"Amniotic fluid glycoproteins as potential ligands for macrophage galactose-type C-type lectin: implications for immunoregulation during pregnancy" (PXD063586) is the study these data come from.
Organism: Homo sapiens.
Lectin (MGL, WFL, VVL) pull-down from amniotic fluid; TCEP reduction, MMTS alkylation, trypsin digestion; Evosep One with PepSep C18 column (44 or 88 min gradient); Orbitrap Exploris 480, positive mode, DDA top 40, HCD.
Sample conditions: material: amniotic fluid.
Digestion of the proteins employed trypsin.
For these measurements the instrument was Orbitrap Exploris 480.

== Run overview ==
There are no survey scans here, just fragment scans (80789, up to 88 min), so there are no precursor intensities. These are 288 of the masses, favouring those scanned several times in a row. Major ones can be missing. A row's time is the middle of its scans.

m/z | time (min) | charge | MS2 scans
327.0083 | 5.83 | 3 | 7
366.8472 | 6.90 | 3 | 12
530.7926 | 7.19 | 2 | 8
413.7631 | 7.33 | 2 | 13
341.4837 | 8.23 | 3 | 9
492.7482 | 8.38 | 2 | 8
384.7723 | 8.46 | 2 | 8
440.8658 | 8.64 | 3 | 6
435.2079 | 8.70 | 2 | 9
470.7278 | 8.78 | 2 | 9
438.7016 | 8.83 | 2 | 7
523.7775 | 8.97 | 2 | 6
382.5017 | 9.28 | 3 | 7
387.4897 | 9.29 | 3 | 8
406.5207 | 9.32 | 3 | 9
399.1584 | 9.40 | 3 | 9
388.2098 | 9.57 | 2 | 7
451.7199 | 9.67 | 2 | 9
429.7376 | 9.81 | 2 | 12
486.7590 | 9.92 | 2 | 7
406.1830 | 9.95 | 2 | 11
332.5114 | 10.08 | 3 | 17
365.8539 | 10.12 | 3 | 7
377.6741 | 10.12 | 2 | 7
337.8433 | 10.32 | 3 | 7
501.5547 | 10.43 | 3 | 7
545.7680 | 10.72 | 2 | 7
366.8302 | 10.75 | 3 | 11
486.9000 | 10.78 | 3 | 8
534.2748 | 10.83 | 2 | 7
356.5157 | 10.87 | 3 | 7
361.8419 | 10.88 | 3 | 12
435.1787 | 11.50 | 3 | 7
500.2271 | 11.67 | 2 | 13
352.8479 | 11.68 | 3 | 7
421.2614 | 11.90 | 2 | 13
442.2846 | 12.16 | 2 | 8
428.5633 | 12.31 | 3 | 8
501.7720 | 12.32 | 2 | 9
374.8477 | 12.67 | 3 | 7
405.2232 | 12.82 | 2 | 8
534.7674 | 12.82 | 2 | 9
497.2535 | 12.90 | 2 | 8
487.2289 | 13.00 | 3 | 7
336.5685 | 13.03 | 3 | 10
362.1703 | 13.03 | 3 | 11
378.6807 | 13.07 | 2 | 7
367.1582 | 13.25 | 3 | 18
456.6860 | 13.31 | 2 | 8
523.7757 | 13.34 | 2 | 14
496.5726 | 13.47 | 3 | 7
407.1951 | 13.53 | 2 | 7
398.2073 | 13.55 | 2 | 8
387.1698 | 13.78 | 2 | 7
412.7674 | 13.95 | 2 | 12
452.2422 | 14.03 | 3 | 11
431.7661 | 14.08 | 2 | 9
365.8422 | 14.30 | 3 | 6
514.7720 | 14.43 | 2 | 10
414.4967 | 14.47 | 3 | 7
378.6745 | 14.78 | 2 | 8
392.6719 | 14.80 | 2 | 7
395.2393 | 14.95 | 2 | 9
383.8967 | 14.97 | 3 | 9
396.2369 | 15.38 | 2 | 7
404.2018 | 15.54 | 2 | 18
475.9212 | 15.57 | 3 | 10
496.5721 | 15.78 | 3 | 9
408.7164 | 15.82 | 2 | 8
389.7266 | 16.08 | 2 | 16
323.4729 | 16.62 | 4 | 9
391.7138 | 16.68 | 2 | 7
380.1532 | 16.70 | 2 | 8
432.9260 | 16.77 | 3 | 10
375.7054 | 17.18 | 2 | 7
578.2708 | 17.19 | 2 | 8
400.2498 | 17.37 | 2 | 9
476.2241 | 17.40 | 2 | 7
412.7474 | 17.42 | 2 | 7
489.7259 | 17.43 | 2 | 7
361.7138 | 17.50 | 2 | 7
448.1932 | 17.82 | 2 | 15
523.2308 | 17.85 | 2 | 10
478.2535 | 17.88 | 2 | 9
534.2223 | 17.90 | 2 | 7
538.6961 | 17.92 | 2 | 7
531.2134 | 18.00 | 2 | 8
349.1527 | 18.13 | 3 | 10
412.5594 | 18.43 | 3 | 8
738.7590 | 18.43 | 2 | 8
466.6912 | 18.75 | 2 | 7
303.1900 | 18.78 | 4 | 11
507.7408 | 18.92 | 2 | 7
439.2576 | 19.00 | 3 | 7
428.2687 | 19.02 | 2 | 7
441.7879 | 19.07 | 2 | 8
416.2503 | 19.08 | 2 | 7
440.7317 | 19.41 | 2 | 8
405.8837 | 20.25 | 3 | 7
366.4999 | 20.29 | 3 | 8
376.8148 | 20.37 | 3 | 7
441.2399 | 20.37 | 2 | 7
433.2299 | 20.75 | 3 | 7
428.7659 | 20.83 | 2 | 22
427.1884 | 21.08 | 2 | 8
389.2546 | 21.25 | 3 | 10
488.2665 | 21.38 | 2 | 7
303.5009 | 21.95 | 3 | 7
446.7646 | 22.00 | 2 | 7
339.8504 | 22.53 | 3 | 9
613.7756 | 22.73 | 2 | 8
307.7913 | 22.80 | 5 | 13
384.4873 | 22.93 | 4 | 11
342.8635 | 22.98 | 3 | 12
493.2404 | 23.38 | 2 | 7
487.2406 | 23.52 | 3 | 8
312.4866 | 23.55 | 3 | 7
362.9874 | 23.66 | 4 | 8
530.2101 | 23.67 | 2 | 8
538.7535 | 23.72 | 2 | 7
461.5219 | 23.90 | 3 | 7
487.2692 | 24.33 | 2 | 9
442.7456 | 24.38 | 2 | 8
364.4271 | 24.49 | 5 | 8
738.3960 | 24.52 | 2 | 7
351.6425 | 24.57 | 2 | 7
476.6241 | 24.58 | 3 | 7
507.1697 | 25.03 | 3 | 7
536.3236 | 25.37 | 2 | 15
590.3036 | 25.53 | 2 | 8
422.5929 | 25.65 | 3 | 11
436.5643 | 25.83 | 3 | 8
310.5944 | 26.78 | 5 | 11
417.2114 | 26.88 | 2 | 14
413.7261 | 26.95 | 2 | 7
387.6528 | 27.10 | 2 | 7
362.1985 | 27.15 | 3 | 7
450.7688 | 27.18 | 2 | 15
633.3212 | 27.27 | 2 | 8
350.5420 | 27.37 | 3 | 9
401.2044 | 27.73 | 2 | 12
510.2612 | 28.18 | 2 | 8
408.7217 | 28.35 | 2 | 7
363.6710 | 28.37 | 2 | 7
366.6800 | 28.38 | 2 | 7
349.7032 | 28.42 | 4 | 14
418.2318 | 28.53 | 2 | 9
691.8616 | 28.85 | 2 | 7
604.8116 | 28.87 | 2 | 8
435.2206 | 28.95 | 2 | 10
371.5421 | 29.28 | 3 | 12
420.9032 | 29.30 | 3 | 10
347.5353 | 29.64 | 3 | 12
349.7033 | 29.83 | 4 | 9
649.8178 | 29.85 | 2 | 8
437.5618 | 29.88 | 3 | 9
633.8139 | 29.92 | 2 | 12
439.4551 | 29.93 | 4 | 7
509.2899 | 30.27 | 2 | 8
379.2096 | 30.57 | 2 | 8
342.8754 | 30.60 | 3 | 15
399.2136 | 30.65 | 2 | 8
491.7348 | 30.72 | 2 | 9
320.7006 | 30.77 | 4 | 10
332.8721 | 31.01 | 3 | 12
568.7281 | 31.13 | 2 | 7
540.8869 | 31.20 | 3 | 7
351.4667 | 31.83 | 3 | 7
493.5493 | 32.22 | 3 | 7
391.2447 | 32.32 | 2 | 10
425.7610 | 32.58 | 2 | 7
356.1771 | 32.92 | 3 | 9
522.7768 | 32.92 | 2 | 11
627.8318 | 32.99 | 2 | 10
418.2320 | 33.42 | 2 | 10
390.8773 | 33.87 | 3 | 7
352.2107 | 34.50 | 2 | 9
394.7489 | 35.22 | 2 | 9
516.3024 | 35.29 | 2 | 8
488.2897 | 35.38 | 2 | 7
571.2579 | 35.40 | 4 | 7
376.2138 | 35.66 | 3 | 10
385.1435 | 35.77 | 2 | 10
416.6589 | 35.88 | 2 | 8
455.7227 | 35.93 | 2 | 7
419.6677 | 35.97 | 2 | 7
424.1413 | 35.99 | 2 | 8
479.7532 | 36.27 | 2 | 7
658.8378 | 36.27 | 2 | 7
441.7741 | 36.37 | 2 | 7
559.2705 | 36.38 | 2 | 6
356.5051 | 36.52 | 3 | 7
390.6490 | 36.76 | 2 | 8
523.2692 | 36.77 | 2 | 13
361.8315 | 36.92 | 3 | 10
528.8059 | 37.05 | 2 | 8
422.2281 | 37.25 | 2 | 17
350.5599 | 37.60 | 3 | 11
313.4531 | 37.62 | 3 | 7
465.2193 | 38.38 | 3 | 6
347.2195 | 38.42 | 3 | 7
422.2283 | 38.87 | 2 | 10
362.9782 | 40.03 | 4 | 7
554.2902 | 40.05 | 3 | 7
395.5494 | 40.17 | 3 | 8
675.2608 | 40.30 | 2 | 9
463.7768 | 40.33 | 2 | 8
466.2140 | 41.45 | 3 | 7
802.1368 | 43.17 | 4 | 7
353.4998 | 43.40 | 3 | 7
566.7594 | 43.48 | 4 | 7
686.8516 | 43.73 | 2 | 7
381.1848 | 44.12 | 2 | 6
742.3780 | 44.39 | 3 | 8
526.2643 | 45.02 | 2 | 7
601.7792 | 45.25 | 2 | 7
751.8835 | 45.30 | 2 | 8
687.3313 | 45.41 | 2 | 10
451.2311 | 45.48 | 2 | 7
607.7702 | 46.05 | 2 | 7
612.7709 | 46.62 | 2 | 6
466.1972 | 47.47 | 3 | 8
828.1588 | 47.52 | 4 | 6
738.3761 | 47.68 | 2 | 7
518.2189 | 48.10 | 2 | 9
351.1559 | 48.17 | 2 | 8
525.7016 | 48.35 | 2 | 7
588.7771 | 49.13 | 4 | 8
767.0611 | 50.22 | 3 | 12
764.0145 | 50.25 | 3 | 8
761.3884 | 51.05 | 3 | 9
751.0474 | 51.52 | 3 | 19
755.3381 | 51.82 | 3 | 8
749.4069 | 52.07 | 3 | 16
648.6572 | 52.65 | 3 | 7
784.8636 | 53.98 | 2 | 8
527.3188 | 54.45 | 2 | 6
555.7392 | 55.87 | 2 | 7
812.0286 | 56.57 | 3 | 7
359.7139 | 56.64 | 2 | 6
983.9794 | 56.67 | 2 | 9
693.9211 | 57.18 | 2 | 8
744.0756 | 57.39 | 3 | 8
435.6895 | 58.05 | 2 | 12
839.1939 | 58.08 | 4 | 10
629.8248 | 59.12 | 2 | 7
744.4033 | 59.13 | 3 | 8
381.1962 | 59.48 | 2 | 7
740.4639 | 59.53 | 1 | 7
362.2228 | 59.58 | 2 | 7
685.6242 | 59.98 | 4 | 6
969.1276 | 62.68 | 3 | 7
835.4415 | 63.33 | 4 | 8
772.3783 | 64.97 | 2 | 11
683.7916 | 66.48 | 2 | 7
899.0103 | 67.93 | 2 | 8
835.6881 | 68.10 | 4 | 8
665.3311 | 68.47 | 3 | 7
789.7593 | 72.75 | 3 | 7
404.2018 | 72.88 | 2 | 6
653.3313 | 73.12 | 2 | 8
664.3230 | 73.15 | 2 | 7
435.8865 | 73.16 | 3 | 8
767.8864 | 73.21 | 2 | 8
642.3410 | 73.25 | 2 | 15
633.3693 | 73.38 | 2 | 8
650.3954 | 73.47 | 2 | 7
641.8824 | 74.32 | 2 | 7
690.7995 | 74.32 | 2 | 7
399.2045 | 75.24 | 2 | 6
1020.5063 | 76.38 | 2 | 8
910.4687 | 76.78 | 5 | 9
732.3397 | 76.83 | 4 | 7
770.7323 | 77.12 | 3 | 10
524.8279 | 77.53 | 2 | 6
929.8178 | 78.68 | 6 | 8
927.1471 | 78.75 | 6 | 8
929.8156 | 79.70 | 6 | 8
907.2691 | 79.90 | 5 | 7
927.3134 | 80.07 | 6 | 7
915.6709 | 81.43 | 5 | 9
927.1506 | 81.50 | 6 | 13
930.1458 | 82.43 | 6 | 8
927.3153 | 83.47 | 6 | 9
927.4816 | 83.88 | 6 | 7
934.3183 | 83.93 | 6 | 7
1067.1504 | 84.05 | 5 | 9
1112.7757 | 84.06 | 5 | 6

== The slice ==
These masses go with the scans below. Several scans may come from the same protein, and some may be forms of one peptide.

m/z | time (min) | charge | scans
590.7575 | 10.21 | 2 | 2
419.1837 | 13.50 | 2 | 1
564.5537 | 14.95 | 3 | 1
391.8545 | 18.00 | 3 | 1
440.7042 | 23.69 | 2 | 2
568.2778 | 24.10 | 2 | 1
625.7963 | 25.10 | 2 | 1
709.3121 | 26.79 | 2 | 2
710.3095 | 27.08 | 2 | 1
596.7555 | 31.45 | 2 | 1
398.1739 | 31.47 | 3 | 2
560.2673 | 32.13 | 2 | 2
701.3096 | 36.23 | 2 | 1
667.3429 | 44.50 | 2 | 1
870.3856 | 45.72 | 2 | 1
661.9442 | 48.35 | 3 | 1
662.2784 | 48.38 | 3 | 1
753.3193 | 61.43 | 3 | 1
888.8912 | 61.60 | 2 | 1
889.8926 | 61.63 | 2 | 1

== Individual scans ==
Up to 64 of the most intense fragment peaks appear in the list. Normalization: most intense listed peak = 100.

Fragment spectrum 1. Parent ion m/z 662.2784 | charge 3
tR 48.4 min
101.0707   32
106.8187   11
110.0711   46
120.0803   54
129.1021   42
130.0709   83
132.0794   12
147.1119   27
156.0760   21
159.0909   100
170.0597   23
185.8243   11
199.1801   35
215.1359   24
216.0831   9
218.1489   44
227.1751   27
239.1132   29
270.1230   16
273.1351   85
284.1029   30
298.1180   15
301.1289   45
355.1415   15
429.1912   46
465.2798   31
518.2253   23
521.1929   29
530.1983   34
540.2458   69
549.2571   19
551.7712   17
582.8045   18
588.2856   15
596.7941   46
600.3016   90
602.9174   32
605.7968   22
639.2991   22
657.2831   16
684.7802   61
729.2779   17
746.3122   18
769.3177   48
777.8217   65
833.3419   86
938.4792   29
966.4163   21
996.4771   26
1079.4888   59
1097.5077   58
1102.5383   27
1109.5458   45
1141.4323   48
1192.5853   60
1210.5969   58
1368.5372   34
Top candidate: NWQWGGLTC(mmts)DHYEEAK isolated at M+2, fairly confident, 90%
Annotation:
101.0707   32 = immonium Q
106.8187   11 = n/a
110.0711   46 = immonium H
120.0803   54 = n/a
129.1021   42 = y1-H2O
130.0709   83 = n/a
132.0794   12 = n/a
147.1119   27 = y1
156.0760   21 = n/a
159.0909   100 = immonium W
170.0597   23 = n/a
185.8243   11 = n/a
199.1801   35 = n/a
215.1359   24 = n/a
216.0831   9 = n/a
218.1489   44 = y2
227.1751   27 = n/a
239.1132   29 = n/a
270.1230   16 = n/a
273.1351   85 = a2
284.1029   30 = b2-NH3
298.1180   15 = n/a
301.1289   45 = b2
355.1415   15 = n/a
429.1912   46 = b3
465.2798   31 = n/a
518.2253   23 = n/a
521.1929   29 = n/a
530.1983   34 = n/a
540.2458   69 = n/a
549.2571   19 = n/a
551.7712   17 = n/a
582.8045   18 = n/a
588.2856   15 = n/a
596.7941   46 = n/a
600.3016   90 = n/a
602.9174   32 = n/a
605.7968   22 = n/a
639.2991   22 = y5
657.2831   16 = n/a
684.7802   61 = y12^2
729.2779   17 = n/a
746.3122   18 = n/a
769.3177   48 = y13-NH3^2
777.8217   65 = y13^2
833.3419   86 = y14-NH3^2
938.4792   29 = n/a
966.4163   21 = n/a
996.4771   26 = n/a
1079.4888   59 = n/a
1097.5077   58 = n/a
1102.5383   27 = n/a
1109.5458   45 = n/a
1141.4323   48 = y9
1192.5853   60 = n/a
1210.5969   58 = n/a
1368.5372   34 = y12

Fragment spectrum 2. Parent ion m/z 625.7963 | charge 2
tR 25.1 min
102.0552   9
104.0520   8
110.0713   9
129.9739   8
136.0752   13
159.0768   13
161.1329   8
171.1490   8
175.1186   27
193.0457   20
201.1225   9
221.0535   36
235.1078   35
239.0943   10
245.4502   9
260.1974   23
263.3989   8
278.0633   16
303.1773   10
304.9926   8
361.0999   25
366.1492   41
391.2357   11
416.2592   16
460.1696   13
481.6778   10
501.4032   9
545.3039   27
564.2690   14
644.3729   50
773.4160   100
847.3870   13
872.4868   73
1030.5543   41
Top candidate: C(mmts)AGTVEVEIQR, confident, 99%
Annotation:
102.0552   9 = immonium E
104.0520   8 = n/a
110.0713   9 = n/a
129.9739   8 = n/a
136.0752   13 = n/a
159.0768   13 = internal-GT
161.1329   8 = n/a
171.1490   8 = n/a
175.1186   27 = y1
193.0457   20 = a2
201.1225   9 = internal-TV
221.0535   36 = n/a
235.1078   35 = n/a
239.0943   10 = n/a
245.4502   9 = n/a
260.1974   23 = n/a
263.3989   8 = n/a
278.0633   16 = b3
303.1773   10 = y2
304.9926   8 = n/a
361.0999   25 = b4-H2O
366.1492   41 = n/a
391.2357   11 = n/a
416.2592   16 = y3
460.1696   13 = b5-H2O
481.6778   10 = n/a
501.4032   9 = n/a
545.3039   27 = y4
564.2690   14 = n/a
644.3729   50 = y5
773.4160   100 = y6
847.3870   13 = n/a
872.4868   73 = y7
1030.5543   41 = y9

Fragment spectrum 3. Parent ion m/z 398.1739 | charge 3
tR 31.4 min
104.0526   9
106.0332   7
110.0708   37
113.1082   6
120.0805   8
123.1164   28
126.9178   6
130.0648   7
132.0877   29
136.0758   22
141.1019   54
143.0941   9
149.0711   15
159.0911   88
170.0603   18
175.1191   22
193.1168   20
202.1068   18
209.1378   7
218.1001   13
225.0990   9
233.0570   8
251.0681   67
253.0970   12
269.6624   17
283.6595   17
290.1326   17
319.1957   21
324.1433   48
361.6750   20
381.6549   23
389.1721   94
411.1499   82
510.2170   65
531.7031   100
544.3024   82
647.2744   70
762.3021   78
Top candidate: IWMDHVSC(mmts)R, confident, 99%
Annotation:
104.0526   9 = immonium M
106.0332   7 = n/a
110.0708   37 = immonium H
113.1082   6 = n/a
120.0805   8 = n/a
123.1164   28 = n/a
126.9178   6 = n/a
130.0648   7 = n/a
132.0877   29 = n/a
136.0758   22 = n/a
141.1019   54 = n/a
143.0941   9 = n/a
149.0711   15 = n/a
159.0911   88 = immonium W
170.0603   18 = n/a
175.1191   22 = y1
193.1168   20 = n/a
202.1068   18 = n/a
209.1378   7 = n/a
218.1001   13 = n/a
225.0990   9 = n/a
233.0570   8 = n/a
251.0681   67 = n/a
253.0970   12 = n/a
269.6624   17 = n/a
283.6595   17 = n/a
290.1326   17 = n/a
319.1957   21 = n/a
324.1433   48 = y5^2
361.6750   20 = n/a
381.6549   23 = y6^2
389.1721   94 = n/a
411.1499   82 = y3
510.2170   65 = y4
531.7031   100 = y8-NH3^2
544.3024   82 = n/a
647.2744   70 = y5
762.3021   78 = y6

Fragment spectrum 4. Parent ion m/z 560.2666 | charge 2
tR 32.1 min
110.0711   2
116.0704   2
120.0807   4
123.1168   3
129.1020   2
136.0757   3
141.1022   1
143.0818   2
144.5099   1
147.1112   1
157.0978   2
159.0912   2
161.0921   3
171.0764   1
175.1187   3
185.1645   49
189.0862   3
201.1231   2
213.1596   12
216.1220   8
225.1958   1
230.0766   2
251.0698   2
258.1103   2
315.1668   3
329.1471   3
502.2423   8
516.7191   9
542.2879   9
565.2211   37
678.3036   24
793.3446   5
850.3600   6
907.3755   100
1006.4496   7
Top candidate: LVGGDIPC(mmts)SGR, confident, 99%
Annotation:
110.0711   2 = n/a
116.0704   2 = n/a
120.0807   4 = n/a
123.1168   3 = n/a
129.1020   2 = internal-VG-CO
136.0757   3 = n/a
141.1022   1 = n/a
143.0818   2 = n/a
144.5099   1 = n/a
147.1112   1 = n/a
157.0978   2 = internal-VG
159.0912   2 = n/a
161.0921   3 = n/a
171.0764   1 = n/a
175.1187   3 = y1
185.1645   49 = a2
189.0862   3 = n/a
201.1231   2 = n/a
213.1596   12 = b2
216.1220   8 = n/a
225.1958   1 = n/a
230.0766   2 = internal-GGD
251.0698   2 = n/a
258.1103   2 = n/a
315.1668   3 = n/a
329.1471   3 = internal-VGGD
502.2423   8 = n/a
516.7191   9 = n/a
542.2879   9 = n/a
565.2211   37 = y5
678.3036   24 = y6
793.3446   5 = n/a
850.3600   6 = y8
907.3755   100 = y9
1006.4496   7 = y10

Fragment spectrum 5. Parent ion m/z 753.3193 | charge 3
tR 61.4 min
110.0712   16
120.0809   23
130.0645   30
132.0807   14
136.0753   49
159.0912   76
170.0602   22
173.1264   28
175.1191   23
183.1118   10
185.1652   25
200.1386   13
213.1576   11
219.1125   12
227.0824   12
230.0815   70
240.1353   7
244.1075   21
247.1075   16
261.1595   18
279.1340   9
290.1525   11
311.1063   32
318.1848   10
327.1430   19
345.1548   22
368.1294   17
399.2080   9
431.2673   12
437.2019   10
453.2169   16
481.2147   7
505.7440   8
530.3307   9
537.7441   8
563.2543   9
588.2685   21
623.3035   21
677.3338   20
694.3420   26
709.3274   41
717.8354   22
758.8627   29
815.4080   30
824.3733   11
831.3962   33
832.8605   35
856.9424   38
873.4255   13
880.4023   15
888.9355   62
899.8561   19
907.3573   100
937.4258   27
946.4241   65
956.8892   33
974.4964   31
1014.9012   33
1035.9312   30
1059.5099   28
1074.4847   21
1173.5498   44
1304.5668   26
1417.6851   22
Top candidate: WGTVC(mmts)DDNFNIDHASVIC(mmts)R isolated at M+1, confident, 99%
Annotation:
110.0712   16 = immonium H
120.0809   23 = immonium F
130.0645   30 = n/a
132.0807   14 = n/a
136.0753   49 = n/a
159.0912   76 = immonium W
170.0602   22 = n/a
173.1264   28 = n/a
175.1191   23 = y1
183.1118   10 = n/a
185.1652   25 = internal-VI-CO
200.1386   13 = n/a
213.1576   11 = internal-VI
219.1125   12 = n/a
227.0824   12 = n/a
230.0815   70 = n/a
240.1353   7 = n/a
244.1075   21 = b2
247.1075   16 = n/a
261.1595   18 = n/a
279.1340   9 = n/a
290.1525   11 = n/a
311.1063   32 = n/a
318.1848   10 = n/a
327.1430   19 = b3-H2O
345.1548   22 = b3
368.1294   17 = n/a
399.2080   9 = n/a
431.2673   12 = n/a
437.2019   10 = y3
453.2169   16 = n/a
481.2147   7 = n/a
505.7440   8 = n/a
530.3307   9 = n/a
537.7441   8 = n/a
563.2543   9 = n/a
588.2685   21 = n/a
623.3035   21 = y5
677.3338   20 = n/a
694.3420   26 = y6
709.3274   41 = y12-NH3^2
717.8354   22 = y12^2
758.8627   29 = n/a
815.4080   30 = n/a
824.3733   11 = n/a
831.3962   33 = y7
832.8605   35 = y14^2
856.9424   38 = n/a
873.4255   13 = n/a
880.4023   15 = n/a
888.9355   62 = n/a
899.8561   19 = n/a
907.3573   100 = y15^2
937.4258   27 = n/a
946.4241   65 = y8
956.8892   33 = y16^2
974.4964   31 = n/a
1014.9012   33 = n/a
1035.9312   30 = y18^2
1059.5099   28 = y9
1074.4847   21 = n/a
1173.5498   44 = y10
1304.5668   26 = n/a
1417.6851   22 = n/a

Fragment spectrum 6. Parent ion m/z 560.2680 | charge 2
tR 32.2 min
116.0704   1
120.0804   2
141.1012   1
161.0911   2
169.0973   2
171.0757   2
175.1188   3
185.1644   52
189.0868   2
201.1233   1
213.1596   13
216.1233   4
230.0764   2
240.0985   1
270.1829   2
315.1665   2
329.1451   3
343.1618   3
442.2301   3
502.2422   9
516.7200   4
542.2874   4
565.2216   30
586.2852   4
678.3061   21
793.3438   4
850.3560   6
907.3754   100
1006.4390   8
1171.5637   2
Same precursor as scan 4 and at about the same time. Recurring here: scan 4's b2, y1, y5, y6, y8, y9 and y10.
Top candidate: LVGGDIPC(mmts)SGR, confident, 99%
Annotation:
116.0704   1 = n/a
120.0804   2 = n/a
141.1012   1 = n/a
161.0911   2 = n/a
169.0973   2 = n/a
171.0757   2 = n/a
175.1188   3 = y1
185.1644   52 = a2
189.0868   2 = n/a
201.1233   1 = n/a
213.1596   13 = b2
216.1233   4 = n/a
230.0764   2 = internal-GGD
240.0985   1 = n/a
270.1829   2 = b3
315.1665   2 = n/a
329.1451   3 = internal-VGGD
343.1618   3 = internal-GGDI
442.2301   3 = b5
502.2422   9 = n/a
516.7200   4 = n/a
542.2874   4 = n/a
565.2216   30 = y5
586.2852   4 = n/a
678.3061   21 = y6
793.3438   4 = n/a
850.3560   6 = y8
907.3754   100 = y9
1006.4390   8 = y10
1171.5637   2 = n/a

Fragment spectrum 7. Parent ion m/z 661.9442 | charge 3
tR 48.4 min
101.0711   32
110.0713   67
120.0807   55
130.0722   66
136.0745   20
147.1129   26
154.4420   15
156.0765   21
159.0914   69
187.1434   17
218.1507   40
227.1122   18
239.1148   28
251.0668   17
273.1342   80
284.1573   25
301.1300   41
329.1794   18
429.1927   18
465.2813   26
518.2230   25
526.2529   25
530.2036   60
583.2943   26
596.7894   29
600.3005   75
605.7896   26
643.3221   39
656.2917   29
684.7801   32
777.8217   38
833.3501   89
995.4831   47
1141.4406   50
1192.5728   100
Top candidate: NWQWGGLTC(mmts)DHYEEAK isolated at M+1, fairly confident, 90%
Annotation:
101.0711   32 = immonium Q
110.0713   67 = immonium H
120.0807   55 = n/a
130.0722   66 = n/a
136.0745   20 = immonium Y
147.1129   26 = y1
154.4420   15 = n/a
156.0765   21 = n/a
159.0914   69 = immonium W
187.1434   17 = n/a
218.1507   40 = y2
227.1122   18 = n/a
239.1148   28 = n/a
251.0668   17 = n/a
273.1342   80 = a2
284.1573   25 = n/a
301.1300   41 = b2
329.1794   18 = y3-H2O
429.1927   18 = b3
465.2813   26 = n/a
518.2230   25 = n/a
526.2529   25 = n/a
530.2036   60 = n/a
583.2943   26 = n/a
596.7894   29 = n/a
600.3005   75 = n/a
605.7896   26 = n/a
643.3221   39 = n/a
656.2917   29 = n/a
684.7801   32 = y12^2
777.8217   38 = y13^2
833.3501   89 = y14-NH3^2
995.4831   47 = n/a
1141.4406   50 = y9
1192.5728   100 = n/a

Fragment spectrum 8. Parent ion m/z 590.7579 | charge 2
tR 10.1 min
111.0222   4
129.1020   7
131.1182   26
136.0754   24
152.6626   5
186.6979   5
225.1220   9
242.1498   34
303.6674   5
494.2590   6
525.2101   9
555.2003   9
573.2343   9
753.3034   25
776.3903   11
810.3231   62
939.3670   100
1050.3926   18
Top candidate: LQEGPTSC(mmts)SGR, fairly confident, 90%
Annotation:
111.0222   4 = n/a
129.1020   7 = n/a
131.1182   26 = n/a
136.0754   24 = n/a
152.6626   5 = n/a
186.6979   5 = n/a
225.1220   9 = b2-NH3
242.1498   34 = b2
303.6674   5 = n/a
494.2590   6 = n/a
525.2101   9 = y10-H2O^2
555.2003   9 = y5
573.2343   9 = n/a
753.3034   25 = y7
776.3903   11 = n/a
810.3231   62 = y8
939.3670   100 = y9
1050.3926   18 = y10-NH3

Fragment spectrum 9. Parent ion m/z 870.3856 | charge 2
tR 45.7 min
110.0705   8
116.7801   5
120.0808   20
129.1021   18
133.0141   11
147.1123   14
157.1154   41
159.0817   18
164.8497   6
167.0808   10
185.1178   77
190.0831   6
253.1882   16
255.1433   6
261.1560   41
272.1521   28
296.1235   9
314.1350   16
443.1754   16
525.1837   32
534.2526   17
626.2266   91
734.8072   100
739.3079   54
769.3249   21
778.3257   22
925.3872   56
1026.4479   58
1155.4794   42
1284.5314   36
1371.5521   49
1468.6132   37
Top candidate: LASPSEETWITC(mmts)DNK, confident, 99%
Annotation:
110.0705   8 = n/a
116.7801   5 = n/a
120.0808   20 = n/a
129.1021   18 = y1-H2O
133.0141   11 = n/a
147.1123   14 = y1
157.1154   41 = n/a
159.0817   18 = n/a
164.8497   6 = n/a
167.0808   10 = n/a
185.1178   77 = n/a
190.0831   6 = n/a
253.1882   16 = n/a
255.1433   6 = n/a
261.1560   41 = y2
272.1521   28 = n/a
296.1235   9 = internal-PSE-H2O
314.1350   16 = internal-PSE
443.1754   16 = internal-PSEE
525.1837   32 = y4
534.2526   17 = n/a
626.2266   91 = y5
734.8072   100 = y12^2
739.3079   54 = y6
769.3249   21 = y13-H2O^2
778.3257   22 = y13^2
925.3872   56 = y7
1026.4479   58 = y8
1155.4794   42 = y9
1284.5314   36 = y10
1371.5521   49 = y11
1468.6132   37 = y12

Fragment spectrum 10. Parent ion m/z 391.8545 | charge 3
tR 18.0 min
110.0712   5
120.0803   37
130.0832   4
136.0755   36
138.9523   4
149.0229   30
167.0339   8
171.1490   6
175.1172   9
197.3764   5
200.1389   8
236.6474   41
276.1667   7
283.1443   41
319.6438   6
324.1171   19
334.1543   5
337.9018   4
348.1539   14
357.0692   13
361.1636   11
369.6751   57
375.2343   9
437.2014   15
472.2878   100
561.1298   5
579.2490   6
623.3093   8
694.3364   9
Top candidate: NIDHASVIC(mmts)R, fairly confident, 90%
Annotation:
110.0712   5 = immonium H
120.0803   37 = n/a
130.0832   4 = n/a
136.0755   36 = n/a
138.9523   4 = n/a
149.0229   30 = n/a
167.0339   8 = n/a
171.1490   6 = n/a
175.1172   9 = y1
197.3764   5 = n/a
200.1389   8 = a2
236.6474   41 = n/a
276.1667   7 = n/a
283.1443   41 = n/a
319.6438   6 = b6^2
324.1171   19 = y2
334.1543   5 = n/a
337.9018   4 = n/a
348.1539   14 = n/a
357.0692   13 = n/a
361.1636   11 = n/a
369.6751   57 = n/a
375.2343   9 = n/a
437.2014   15 = y3
472.2878   100 = n/a
561.1298   5 = n/a
579.2490   6 = n/a
623.3093   8 = y5
694.3364   9 = y6

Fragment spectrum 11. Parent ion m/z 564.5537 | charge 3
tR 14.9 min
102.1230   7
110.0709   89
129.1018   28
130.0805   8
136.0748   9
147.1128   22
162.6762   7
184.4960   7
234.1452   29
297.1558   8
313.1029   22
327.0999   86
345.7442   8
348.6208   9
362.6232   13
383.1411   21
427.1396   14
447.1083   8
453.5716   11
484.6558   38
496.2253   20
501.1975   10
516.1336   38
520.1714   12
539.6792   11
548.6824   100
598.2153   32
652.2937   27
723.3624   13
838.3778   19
Top candidate: HNC(mmts)DHAEDAGVIC(mmts)SK isolated at M+1, confident, 99%
Annotation:
102.1230   7 = n/a
110.0709   89 = immonium H
129.1018   28 = y1-H2O
130.0805   8 = n/a
136.0748   9 = n/a
147.1128   22 = y1
162.6762   7 = n/a
184.4960   7 = n/a
234.1452   29 = y2
297.1558   8 = n/a
313.1029   22 = n/a
327.0999   86 = b5^2
345.7442   8 = n/a
348.6208   9 = n/a
362.6232   13 = n/a
383.1411   21 = y3
427.1396   14 = b7^2
447.1083   8 = n/a
453.5716   11 = n/a
484.6558   38 = b8^2
496.2253   20 = y4
501.1975   10 = n/a
516.1336   38 = b4
520.1714   12 = b9^2
539.6792   11 = b10-H2O^2
548.6824   100 = b10^2
598.2153   32 = b11^2
652.2937   27 = n/a
723.3624   13 = n/a
838.3778   19 = y8

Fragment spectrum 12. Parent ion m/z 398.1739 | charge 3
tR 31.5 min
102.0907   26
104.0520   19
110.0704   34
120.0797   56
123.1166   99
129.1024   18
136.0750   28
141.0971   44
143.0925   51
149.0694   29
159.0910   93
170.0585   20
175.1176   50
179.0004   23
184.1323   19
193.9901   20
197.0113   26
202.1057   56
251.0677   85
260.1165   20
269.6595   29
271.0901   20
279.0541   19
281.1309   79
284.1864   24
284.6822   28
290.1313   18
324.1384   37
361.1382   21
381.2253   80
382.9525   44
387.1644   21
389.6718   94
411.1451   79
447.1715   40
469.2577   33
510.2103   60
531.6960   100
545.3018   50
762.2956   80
The same precursor as scan 3 and at about the same time. Recurring here: that scan's y1, y3, y4, y5^2 and y6.
Top candidate: IWMDHVSC(mmts)R, confident, 99%
Annotation:
102.0907   26 = n/a
104.0520   19 = immonium M
110.0704   34 = immonium H
120.0797   56 = n/a
123.1166   99 = n/a
129.1024   18 = n/a
136.0750   28 = n/a
141.0971   44 = n/a
143.0925   51 = n/a
149.0694   29 = n/a
159.0910   93 = immonium W
170.0585   20 = n/a
175.1176   50 = y1
179.0004   23 = n/a
184.1323   19 = n/a
193.9901   20 = n/a
197.0113   26 = n/a
202.1057   56 = n/a
251.0677   85 = n/a
260.1165   20 = n/a
269.6595   29 = n/a
271.0901   20 = n/a
279.0541   19 = n/a
281.1309   79 = n/a
284.1864   24 = n/a
284.6822   28 = n/a
290.1313   18 = n/a
324.1384   37 = y5^2
361.1382   21 = n/a
381.2253   80 = n/a
382.9525   44 = n/a
387.1644   21 = n/a
389.6718   94 = n/a
411.1451   79 = y3
447.1715   40 = y7^2
469.2577   33 = n/a
510.2103   60 = y4
531.6960   100 = y8-NH3^2
545.3018   50 = n/a
762.2956   80 = y6

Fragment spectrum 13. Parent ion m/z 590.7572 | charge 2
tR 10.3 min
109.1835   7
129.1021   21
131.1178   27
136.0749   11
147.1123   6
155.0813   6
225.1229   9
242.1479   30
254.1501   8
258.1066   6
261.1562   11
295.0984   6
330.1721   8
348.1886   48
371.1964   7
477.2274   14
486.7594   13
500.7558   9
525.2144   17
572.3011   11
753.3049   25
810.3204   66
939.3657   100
Same precursor as scan 8 and at about the same time. The peaks in common include that scan's b2, y7, y8 and y9.
Top candidate: LQEGPTSC(mmts)SGR, fairly confident, 90%
Annotation:
109.1835   7 = n/a
129.1021   21 = n/a
131.1178   27 = n/a
136.0749   11 = n/a
147.1123   6 = n/a
155.0813   6 = internal-GP
225.1229   9 = b2-NH3
242.1479   30 = b2
254.1501   8 = n/a
258.1066   6 = internal-QE
261.1562   11 = n/a
295.0984   6 = n/a
330.1721   8 = n/a
348.1886   48 = n/a
371.1964   7 = b3
477.2274   14 = n/a
486.7594   13 = n/a
500.7558   9 = n/a
525.2144   17 = y10-H2O^2
572.3011   11 = n/a
753.3049   25 = y7
810.3204   66 = y8
939.3657   100 = y9

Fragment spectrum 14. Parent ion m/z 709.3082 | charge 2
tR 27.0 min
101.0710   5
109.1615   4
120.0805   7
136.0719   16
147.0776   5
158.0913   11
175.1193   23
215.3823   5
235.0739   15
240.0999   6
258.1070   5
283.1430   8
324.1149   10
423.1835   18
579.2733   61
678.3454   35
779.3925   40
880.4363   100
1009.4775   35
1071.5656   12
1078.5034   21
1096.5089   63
Top candidate: SSM(ox)SETTVGVVC(mmts)R, confident, 99%
Annotation:
101.0710   5 = n/a
109.1615   4 = n/a
120.0805   7 = n/a
136.0719   16 = n/a
147.0776   5 = a2
158.0913   11 = y1-NH3
175.1193   23 = y1
215.3823   5 = n/a
235.0739   15 = internal-SM(ox)
240.0999   6 = n/a
258.1070   5 = b3-CH4SO
283.1430   8 = n/a
324.1149   10 = y2
423.1835   18 = y3
579.2733   61 = y5
678.3454   35 = y6
779.3925   40 = y7
880.4363   100 = y8
1009.4775   35 = y9
1071.5656   12 = n/a
1078.5034   21 = y10-H2O
1096.5089   63 = y10

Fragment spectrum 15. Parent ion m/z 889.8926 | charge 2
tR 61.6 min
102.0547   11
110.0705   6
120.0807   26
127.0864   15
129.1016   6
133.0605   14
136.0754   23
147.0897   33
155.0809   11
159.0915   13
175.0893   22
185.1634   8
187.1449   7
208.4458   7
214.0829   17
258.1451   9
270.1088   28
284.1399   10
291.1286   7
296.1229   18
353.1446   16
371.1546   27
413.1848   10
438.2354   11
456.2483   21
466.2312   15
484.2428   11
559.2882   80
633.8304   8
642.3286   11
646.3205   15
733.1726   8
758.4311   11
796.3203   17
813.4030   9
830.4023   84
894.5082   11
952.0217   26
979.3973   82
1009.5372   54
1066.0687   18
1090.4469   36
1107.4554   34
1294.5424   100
Top candidate: GPDTLWQC(mmts)PSSPWEK isolated at M+2, confident, 99%
Annotation:
102.0547   11 = immonium E
110.0705   6 = n/a
120.0807   26 = n/a
127.0864   15 = a2
129.1016   6 = y1-H2O
133.0605   14 = n/a
136.0754   23 = n/a
147.0897   33 = n/a
155.0809   11 = b2
159.0915   13 = immonium W
175.0893   22 = n/a
185.1634   8 = n/a
187.1449   7 = n/a
208.4458   7 = n/a
214.0829   17 = n/a
258.1451   9 = y2-H2O
270.1088   28 = b3
284.1399   10 = internal-PW
291.1286   7 = n/a
296.1229   18 = n/a
353.1446   16 = b4-H2O
371.1546   27 = b4
413.1848   10 = n/a
438.2354   11 = n/a
456.2483   21 = n/a
466.2312   15 = b5-H2O
484.2428   11 = b5
559.2882   80 = y4
633.8304   8 = n/a
642.3286   11 = n/a
646.3205   15 = y5
733.1726   8 = n/a
758.4311   11 = n/a
796.3203   17 = n/a
813.4030   9 = n/a
830.4023   84 = y7
894.5082   11 = n/a
952.0217   26 = n/a
979.3973   82 = y8
1009.5372   54 = n/a
1066.0687   18 = n/a
1090.4469   36 = n/a
1107.4554   34 = y9
1294.5424   100 = n/a

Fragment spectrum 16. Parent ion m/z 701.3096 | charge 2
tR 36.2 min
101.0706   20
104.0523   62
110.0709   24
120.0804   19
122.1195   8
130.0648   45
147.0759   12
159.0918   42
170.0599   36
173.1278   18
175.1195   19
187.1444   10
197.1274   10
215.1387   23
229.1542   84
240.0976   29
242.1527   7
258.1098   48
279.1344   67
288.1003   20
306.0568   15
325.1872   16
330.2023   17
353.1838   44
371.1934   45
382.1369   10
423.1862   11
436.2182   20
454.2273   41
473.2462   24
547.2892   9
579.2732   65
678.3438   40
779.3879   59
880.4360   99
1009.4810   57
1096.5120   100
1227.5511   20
Compared with scan 14, the neutral mass is about 16.00 Da lighter. Shared peaks include that scan's y1, y3, y5, y6, y7, y8, y9 and y10.
Top candidate: SSMSETTVGVVC(mmts)R, confident, 99%
Annotation:
101.0706   20 = n/a
104.0523   62 = immonium M
110.0709   24 = n/a
120.0804   19 = n/a
122.1195   8 = n/a
130.0648   45 = n/a
147.0759   12 = a2
159.0918   42 = n/a
170.0599   36 = n/a
173.1278   18 = n/a
175.1195   19 = y1
187.1444   10 = n/a
197.1274   10 = n/a
215.1387   23 = n/a
229.1542   84 = n/a
240.0976   29 = n/a
242.1527   7 = n/a
258.1098   48 = n/a
279.1344   67 = n/a
288.1003   20 = b3-H2O
306.0568   15 = n/a
325.1872   16 = n/a
330.2023   17 = n/a
353.1838   44 = n/a
371.1934   45 = n/a
382.1369   10 = n/a
423.1862   11 = y3
436.2182   20 = n/a
454.2273   41 = n/a
473.2462   24 = n/a
547.2892   9 = n/a
579.2732   65 = y5
678.3438   40 = y6
779.3879   59 = y7
880.4360   99 = y8
1009.4810   57 = y9
1096.5120   100 = y10
1227.5511   20 = y11

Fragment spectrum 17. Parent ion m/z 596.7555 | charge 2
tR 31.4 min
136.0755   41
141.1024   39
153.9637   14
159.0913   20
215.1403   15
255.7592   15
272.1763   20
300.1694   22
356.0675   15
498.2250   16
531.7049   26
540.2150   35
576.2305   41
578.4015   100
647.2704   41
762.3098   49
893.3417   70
Top candidate: IWMDHVSC(mmts)R, confident, 99%
Annotation:
136.0755   41 = n/a
141.1024   39 = n/a
153.9637   14 = n/a
159.0913   20 = immonium W
215.1403   15 = n/a
255.7592   15 = n/a
272.1763   20 = a2
300.1694   22 = b2
356.0675   15 = n/a
498.2250   16 = n/a
531.7049   26 = y8-NH3^2
540.2150   35 = y8^2
576.2305   41 = n/a
578.4015   100 = n/a
647.2704   41 = y5
762.3098   49 = y6
893.3417   70 = y7

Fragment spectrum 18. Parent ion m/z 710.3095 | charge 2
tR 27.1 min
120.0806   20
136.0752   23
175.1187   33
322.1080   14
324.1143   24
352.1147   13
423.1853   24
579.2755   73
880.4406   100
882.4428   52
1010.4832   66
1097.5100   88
Top candidate: SSM(ox)SETTVGVVC(mmts)R isolated at M+2, confident, 99%
Annotation:
120.0806   20 = n/a
136.0752   23 = n/a
175.1187   33 = y1
322.1080   14 = b3
324.1143   24 = y2
352.1147   13 = n/a
423.1853   24 = y3
579.2755   73 = y5
880.4406   100 = y8
882.4428   52 = n/a
1010.4832   66 = n/a
1097.5100   88 = n/a

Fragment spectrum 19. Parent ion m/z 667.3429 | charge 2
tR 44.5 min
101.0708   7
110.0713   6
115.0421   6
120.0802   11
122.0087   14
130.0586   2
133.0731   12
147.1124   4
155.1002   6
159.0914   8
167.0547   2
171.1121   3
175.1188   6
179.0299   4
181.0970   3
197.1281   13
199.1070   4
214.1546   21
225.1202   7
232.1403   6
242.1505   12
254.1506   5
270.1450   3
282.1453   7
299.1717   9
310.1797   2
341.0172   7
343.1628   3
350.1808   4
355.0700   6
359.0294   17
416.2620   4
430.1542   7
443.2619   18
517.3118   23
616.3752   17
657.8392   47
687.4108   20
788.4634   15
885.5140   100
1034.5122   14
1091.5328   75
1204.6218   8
Top candidate: QLGC(mmts)PTAVTAIGR isolated at M+1, confident, 99%
Annotation:
101.0708   7 = a1
110.0713   6 = n/a
115.0421   6 = n/a
120.0802   11 = n/a
122.0087   14 = n/a
130.0586   2 = n/a
133.0731   12 = n/a
147.1124   4 = n/a
155.1002   6 = n/a
159.0914   8 = n/a
167.0547   2 = n/a
171.1121   3 = internal-LG
175.1188   6 = y1
179.0299   4 = n/a
181.0970   3 = internal-PT-H2O
197.1281   13 = n/a
199.1070   4 = internal-PT
214.1546   21 = a2
225.1202   7 = b2-NH3
232.1403   6 = y2
242.1505   12 = b2
254.1506   5 = n/a
270.1450   3 = internal-PTA
282.1453   7 = b3-NH3
299.1717   9 = b3
310.1797   2 = n/a
341.0172   7 = n/a
343.1628   3 = n/a
350.1808   4 = n/a
355.0700   6 = n/a
359.0294   17 = n/a
416.2620   4 = y4
430.1542   7 = b4-H2O
443.2619   18 = y9^2
517.3118   23 = y5
616.3752   17 = y6
657.8392   47 = parent-H2O^2
687.4108   20 = y7
788.4634   15 = y8
885.5140   100 = y9
1034.5122   14 = y10
1091.5328   75 = y11
1204.6218   8 = y12

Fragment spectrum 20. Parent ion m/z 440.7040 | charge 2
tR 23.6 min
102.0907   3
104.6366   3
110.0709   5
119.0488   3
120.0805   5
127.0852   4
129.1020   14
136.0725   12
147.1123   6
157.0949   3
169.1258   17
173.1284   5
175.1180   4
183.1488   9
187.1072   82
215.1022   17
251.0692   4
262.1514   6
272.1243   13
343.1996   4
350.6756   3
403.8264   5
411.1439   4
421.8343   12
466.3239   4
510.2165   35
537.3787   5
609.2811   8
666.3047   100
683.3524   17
Top candidate: DVGVVC(mmts)SR, confident, 99%
Annotation:
102.0907   3 = n/a
104.6366   3 = n/a
110.0709   5 = n/a
119.0488   3 = n/a
120.0805   5 = n/a
127.0852   4 = n/a
129.1020   14 = internal-VG-CO
136.0725   12 = n/a
147.1123   6 = n/a
157.0949   3 = internal-VG
169.1258   17 = n/a
173.1284   5 = n/a
175.1180   4 = y1
183.1488   9 = n/a
187.1072   82 = a2
215.1022   17 = b2
251.0692   4 = n/a
262.1514   6 = y2
272.1243   13 = b3
343.1996   4 = n/a
350.6756   3 = n/a
403.8264   5 = n/a
411.1439   4 = y3
421.8343   12 = n/a
466.3239   4 = n/a
510.2165   35 = y4
537.3787   5 = n/a
609.2811   8 = y5
666.3047   100 = y6
683.3524   17 = n/a

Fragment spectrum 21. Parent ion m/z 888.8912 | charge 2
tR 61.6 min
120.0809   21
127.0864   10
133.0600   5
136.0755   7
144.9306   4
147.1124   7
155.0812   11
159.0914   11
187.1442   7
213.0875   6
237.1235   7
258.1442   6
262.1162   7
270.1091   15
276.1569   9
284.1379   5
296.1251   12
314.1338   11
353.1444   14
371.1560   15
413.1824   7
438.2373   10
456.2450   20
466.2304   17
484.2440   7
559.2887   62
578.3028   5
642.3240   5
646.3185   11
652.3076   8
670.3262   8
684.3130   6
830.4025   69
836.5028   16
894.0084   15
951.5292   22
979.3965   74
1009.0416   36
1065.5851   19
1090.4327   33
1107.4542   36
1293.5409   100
Top candidate: GPDTLWQC(mmts)PSSPWEK, confident, 99%
Annotation:
120.0809   21 = n/a
127.0864   10 = a2
133.0600   5 = n/a
136.0755   7 = n/a
144.9306   4 = n/a
147.1124   7 = y1
155.0812   11 = b2
159.0914   11 = immonium W
187.1442   7 = n/a
213.0875   6 = internal-PD
237.1235   7 = n/a
258.1442   6 = y2-H2O
262.1162   7 = n/a
270.1091   15 = b3
276.1569   9 = y2
284.1379   5 = internal-PW
296.1251   12 = internal-PDT-H2O
314.1338   11 = internal-PDT
353.1444   14 = b4-H2O
371.1560   15 = b4
413.1824   7 = internal-PWE
438.2373   10 = n/a
456.2450   20 = a5
466.2304   17 = b5-H2O
484.2440   7 = b5
559.2887   62 = y4
578.3028   5 = n/a
642.3240   5 = a6
646.3185   11 = y5
652.3076   8 = b6-H2O
670.3262   8 = b6
684.3130   6 = n/a
830.4025   69 = y7
836.5028   16 = n/a
894.0084   15 = n/a
951.5292   22 = n/a
979.3965   74 = y8
1009.0416   36 = n/a
1065.5851   19 = n/a
1090.4327   33 = y9-NH3
1107.4542   36 = y9
1293.5409   100 = y10

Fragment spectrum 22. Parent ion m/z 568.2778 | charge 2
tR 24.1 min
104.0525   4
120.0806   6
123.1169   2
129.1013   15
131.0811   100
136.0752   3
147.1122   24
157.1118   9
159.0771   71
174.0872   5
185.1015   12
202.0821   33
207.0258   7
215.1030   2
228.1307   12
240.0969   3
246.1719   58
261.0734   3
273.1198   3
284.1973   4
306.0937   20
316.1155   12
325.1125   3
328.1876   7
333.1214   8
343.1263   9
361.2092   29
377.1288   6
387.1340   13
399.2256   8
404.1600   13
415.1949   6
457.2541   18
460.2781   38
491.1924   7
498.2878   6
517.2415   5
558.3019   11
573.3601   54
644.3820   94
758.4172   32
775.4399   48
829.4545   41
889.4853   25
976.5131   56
Top candidate: C(mmts)GVALSTPGGAR isolated at M+1, leaning, 65%
Annotation:
104.0525   4 = n/a
120.0806   6 = n/a
123.1169   2 = n/a
129.1013   15 = n/a
131.0811   100 = n/a
136.0752   3 = n/a
147.1122   24 = n/a
157.1118   9 = n/a
159.0771   71 = n/a
174.0872   5 = n/a
185.1015   12 = n/a
202.0821   33 = n/a
207.0258   7 = b2
215.1030   2 = n/a
228.1307   12 = n/a
240.0969   3 = n/a
246.1719   58 = n/a
261.0734   3 = n/a
273.1198   3 = n/a
284.1973   4 = n/a
306.0937   20 = b3
316.1155   12 = n/a
325.1125   3 = n/a
328.1876   7 = n/a
333.1214   8 = n/a
343.1263   9 = n/a
361.2092   29 = n/a
377.1288   6 = b4
387.1340   13 = n/a
399.2256   8 = n/a
404.1600   13 = n/a
415.1949   6 = n/a
457.2541   18 = y5
460.2781   38 = n/a
491.1924   7 = n/a
498.2878   6 = n/a
517.2415   5 = n/a
558.3019   11 = y6
573.3601   54 = n/a
644.3820   94 = n/a
758.4172   32 = y8
775.4399   48 = n/a
829.4545   41 = y9
889.4853   25 = n/a
976.5131   56 = n/a

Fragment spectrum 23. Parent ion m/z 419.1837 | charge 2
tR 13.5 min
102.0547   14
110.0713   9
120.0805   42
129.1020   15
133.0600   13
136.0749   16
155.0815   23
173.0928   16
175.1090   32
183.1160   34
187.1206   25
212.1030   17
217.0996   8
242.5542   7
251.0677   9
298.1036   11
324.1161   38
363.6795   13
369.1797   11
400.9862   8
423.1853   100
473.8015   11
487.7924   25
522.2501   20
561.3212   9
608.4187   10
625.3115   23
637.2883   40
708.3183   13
Top candidate: EADVVC(mmts)R, confident, 99%
Annotation:
102.0547   14 = a1
110.0713   9 = n/a
120.0805   42 = n/a
129.1020   15 = n/a
133.0600   13 = n/a
136.0749   16 = n/a
155.0815   23 = n/a
173.0928   16 = a2
175.1090   32 = n/a
183.1160   34 = n/a
187.1206   25 = n/a
212.1030   17 = n/a
217.0996   8 = n/a
242.5542   7 = n/a
251.0677   9 = n/a
298.1036   11 = b3-H2O
324.1161   38 = y2
363.6795   13 = n/a
369.1797   11 = n/a
400.9862   8 = n/a
423.1853   100 = y3
473.8015   11 = n/a
487.7924   25 = n/a
522.2501   20 = y4
561.3212   9 = n/a
608.4187   10 = n/a
625.3115   23 = n/a
637.2883   40 = y5
708.3183   13 = y6

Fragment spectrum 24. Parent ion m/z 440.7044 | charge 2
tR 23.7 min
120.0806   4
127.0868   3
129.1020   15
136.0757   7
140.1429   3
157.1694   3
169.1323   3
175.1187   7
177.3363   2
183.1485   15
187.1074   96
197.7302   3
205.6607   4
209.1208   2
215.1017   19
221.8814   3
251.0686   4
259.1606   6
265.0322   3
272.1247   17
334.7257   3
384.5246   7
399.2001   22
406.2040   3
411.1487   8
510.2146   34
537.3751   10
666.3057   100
The same precursor as scan 20 and at about the same time. Shared peaks include scan 20's b2, b3, y1, y3, y4 and y6.
Top candidate: DVGVVC(mmts)SR, fairly confident, 95%
Annotation:
120.0806   4 = n/a
127.0868   3 = n/a
129.1020   15 = n/a
136.0757   7 = n/a
140.1429   3 = n/a
157.1694   3 = n/a
169.1323   3 = n/a
175.1187   7 = y1
177.3363   2 = n/a
183.1485   15 = n/a
187.1074   96 = a2
197.7302   3 = n/a
205.6607   4 = n/a
209.1208   2 = n/a
215.1017   19 = b2
221.8814   3 = n/a
251.0686   4 = n/a
259.1606   6 = n/a
265.0322   3 = n/a
272.1247   17 = b3
334.7257   3 = n/a
384.5246   7 = n/a
399.2001   22 = n/a
406.2040   3 = n/a
411.1487   8 = y3
510.2146   34 = y4
537.3751   10 = n/a
666.3057   100 = y6

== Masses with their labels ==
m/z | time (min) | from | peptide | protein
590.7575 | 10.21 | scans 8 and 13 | LQEGPTSC(mmts)SGR | CD163
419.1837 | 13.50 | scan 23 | EADVVC(mmts)R | CD163
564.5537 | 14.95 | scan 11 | HNC(mmts)DHAEDAGVIC(mmts)SK isolated at M+1 | CD163
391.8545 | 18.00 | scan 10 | NIDHASVIC(mmts)R | CD163
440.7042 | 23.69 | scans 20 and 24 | DVGVVC(mmts)SR | CD163
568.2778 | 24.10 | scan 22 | C(mmts)GVALSTPGGAR isolated at M+1 (uncertain) | CD163, if the peptide is right
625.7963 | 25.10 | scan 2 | C(mmts)AGTVEVEIQR | CD163
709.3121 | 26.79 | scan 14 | SSM(ox)SETTVGVVC(mmts)R | CD163
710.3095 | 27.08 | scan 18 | SSM(ox)SETTVGVVC(mmts)R isolated at M+2 | CD163
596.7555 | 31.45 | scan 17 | IWMDHVSC(mmts)R | CD163
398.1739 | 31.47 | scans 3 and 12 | IWMDHVSC(mmts)R | CD163
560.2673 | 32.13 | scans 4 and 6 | LVGGDIPC(mmts)SGR | CD163
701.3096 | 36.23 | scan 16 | SSMSETTVGVVC(mmts)R | CD163
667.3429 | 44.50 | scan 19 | QLGC(mmts)PTAVTAIGR isolated at M+1 | CD163
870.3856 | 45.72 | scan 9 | LASPSEETWITC(mmts)DNK | CD163
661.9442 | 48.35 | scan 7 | NWQWGGLTC(mmts)DHYEEAK isolated at M+1 | CD163
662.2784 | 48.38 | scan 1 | NWQWGGLTC(mmts)DHYEEAK isolated at M+2 | CD163
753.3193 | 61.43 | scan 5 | WGTVC(mmts)DDNFNIDHASVIC(mmts)R isolated at M+1 | CD163
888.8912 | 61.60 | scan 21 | GPDTLWQC(mmts)PSSPWEK | CD163
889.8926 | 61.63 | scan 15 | GPDTLWQC(mmts)PSSPWEK isolated at M+2 | CD163

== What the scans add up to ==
- Scans 1, 2, 3, 4, 5, 6, 7, 8, 9, 10, 11, 12, 13, 14, 15, 16, 17, 18, 19, 20, 21, 23 and 24: 14 peptides of Scavenger receptor cysteine-rich type 1 protein M130 (CD163, Q86VB7). These scans cover residues 113-121, 180-198, 246-260, 306-318, 382-392, 406-412, 454-469, 480-490, 572-579, 853-865, 898-912, 914-928 and 931-941 of its 1156 residues. Scan 22 may belong here too.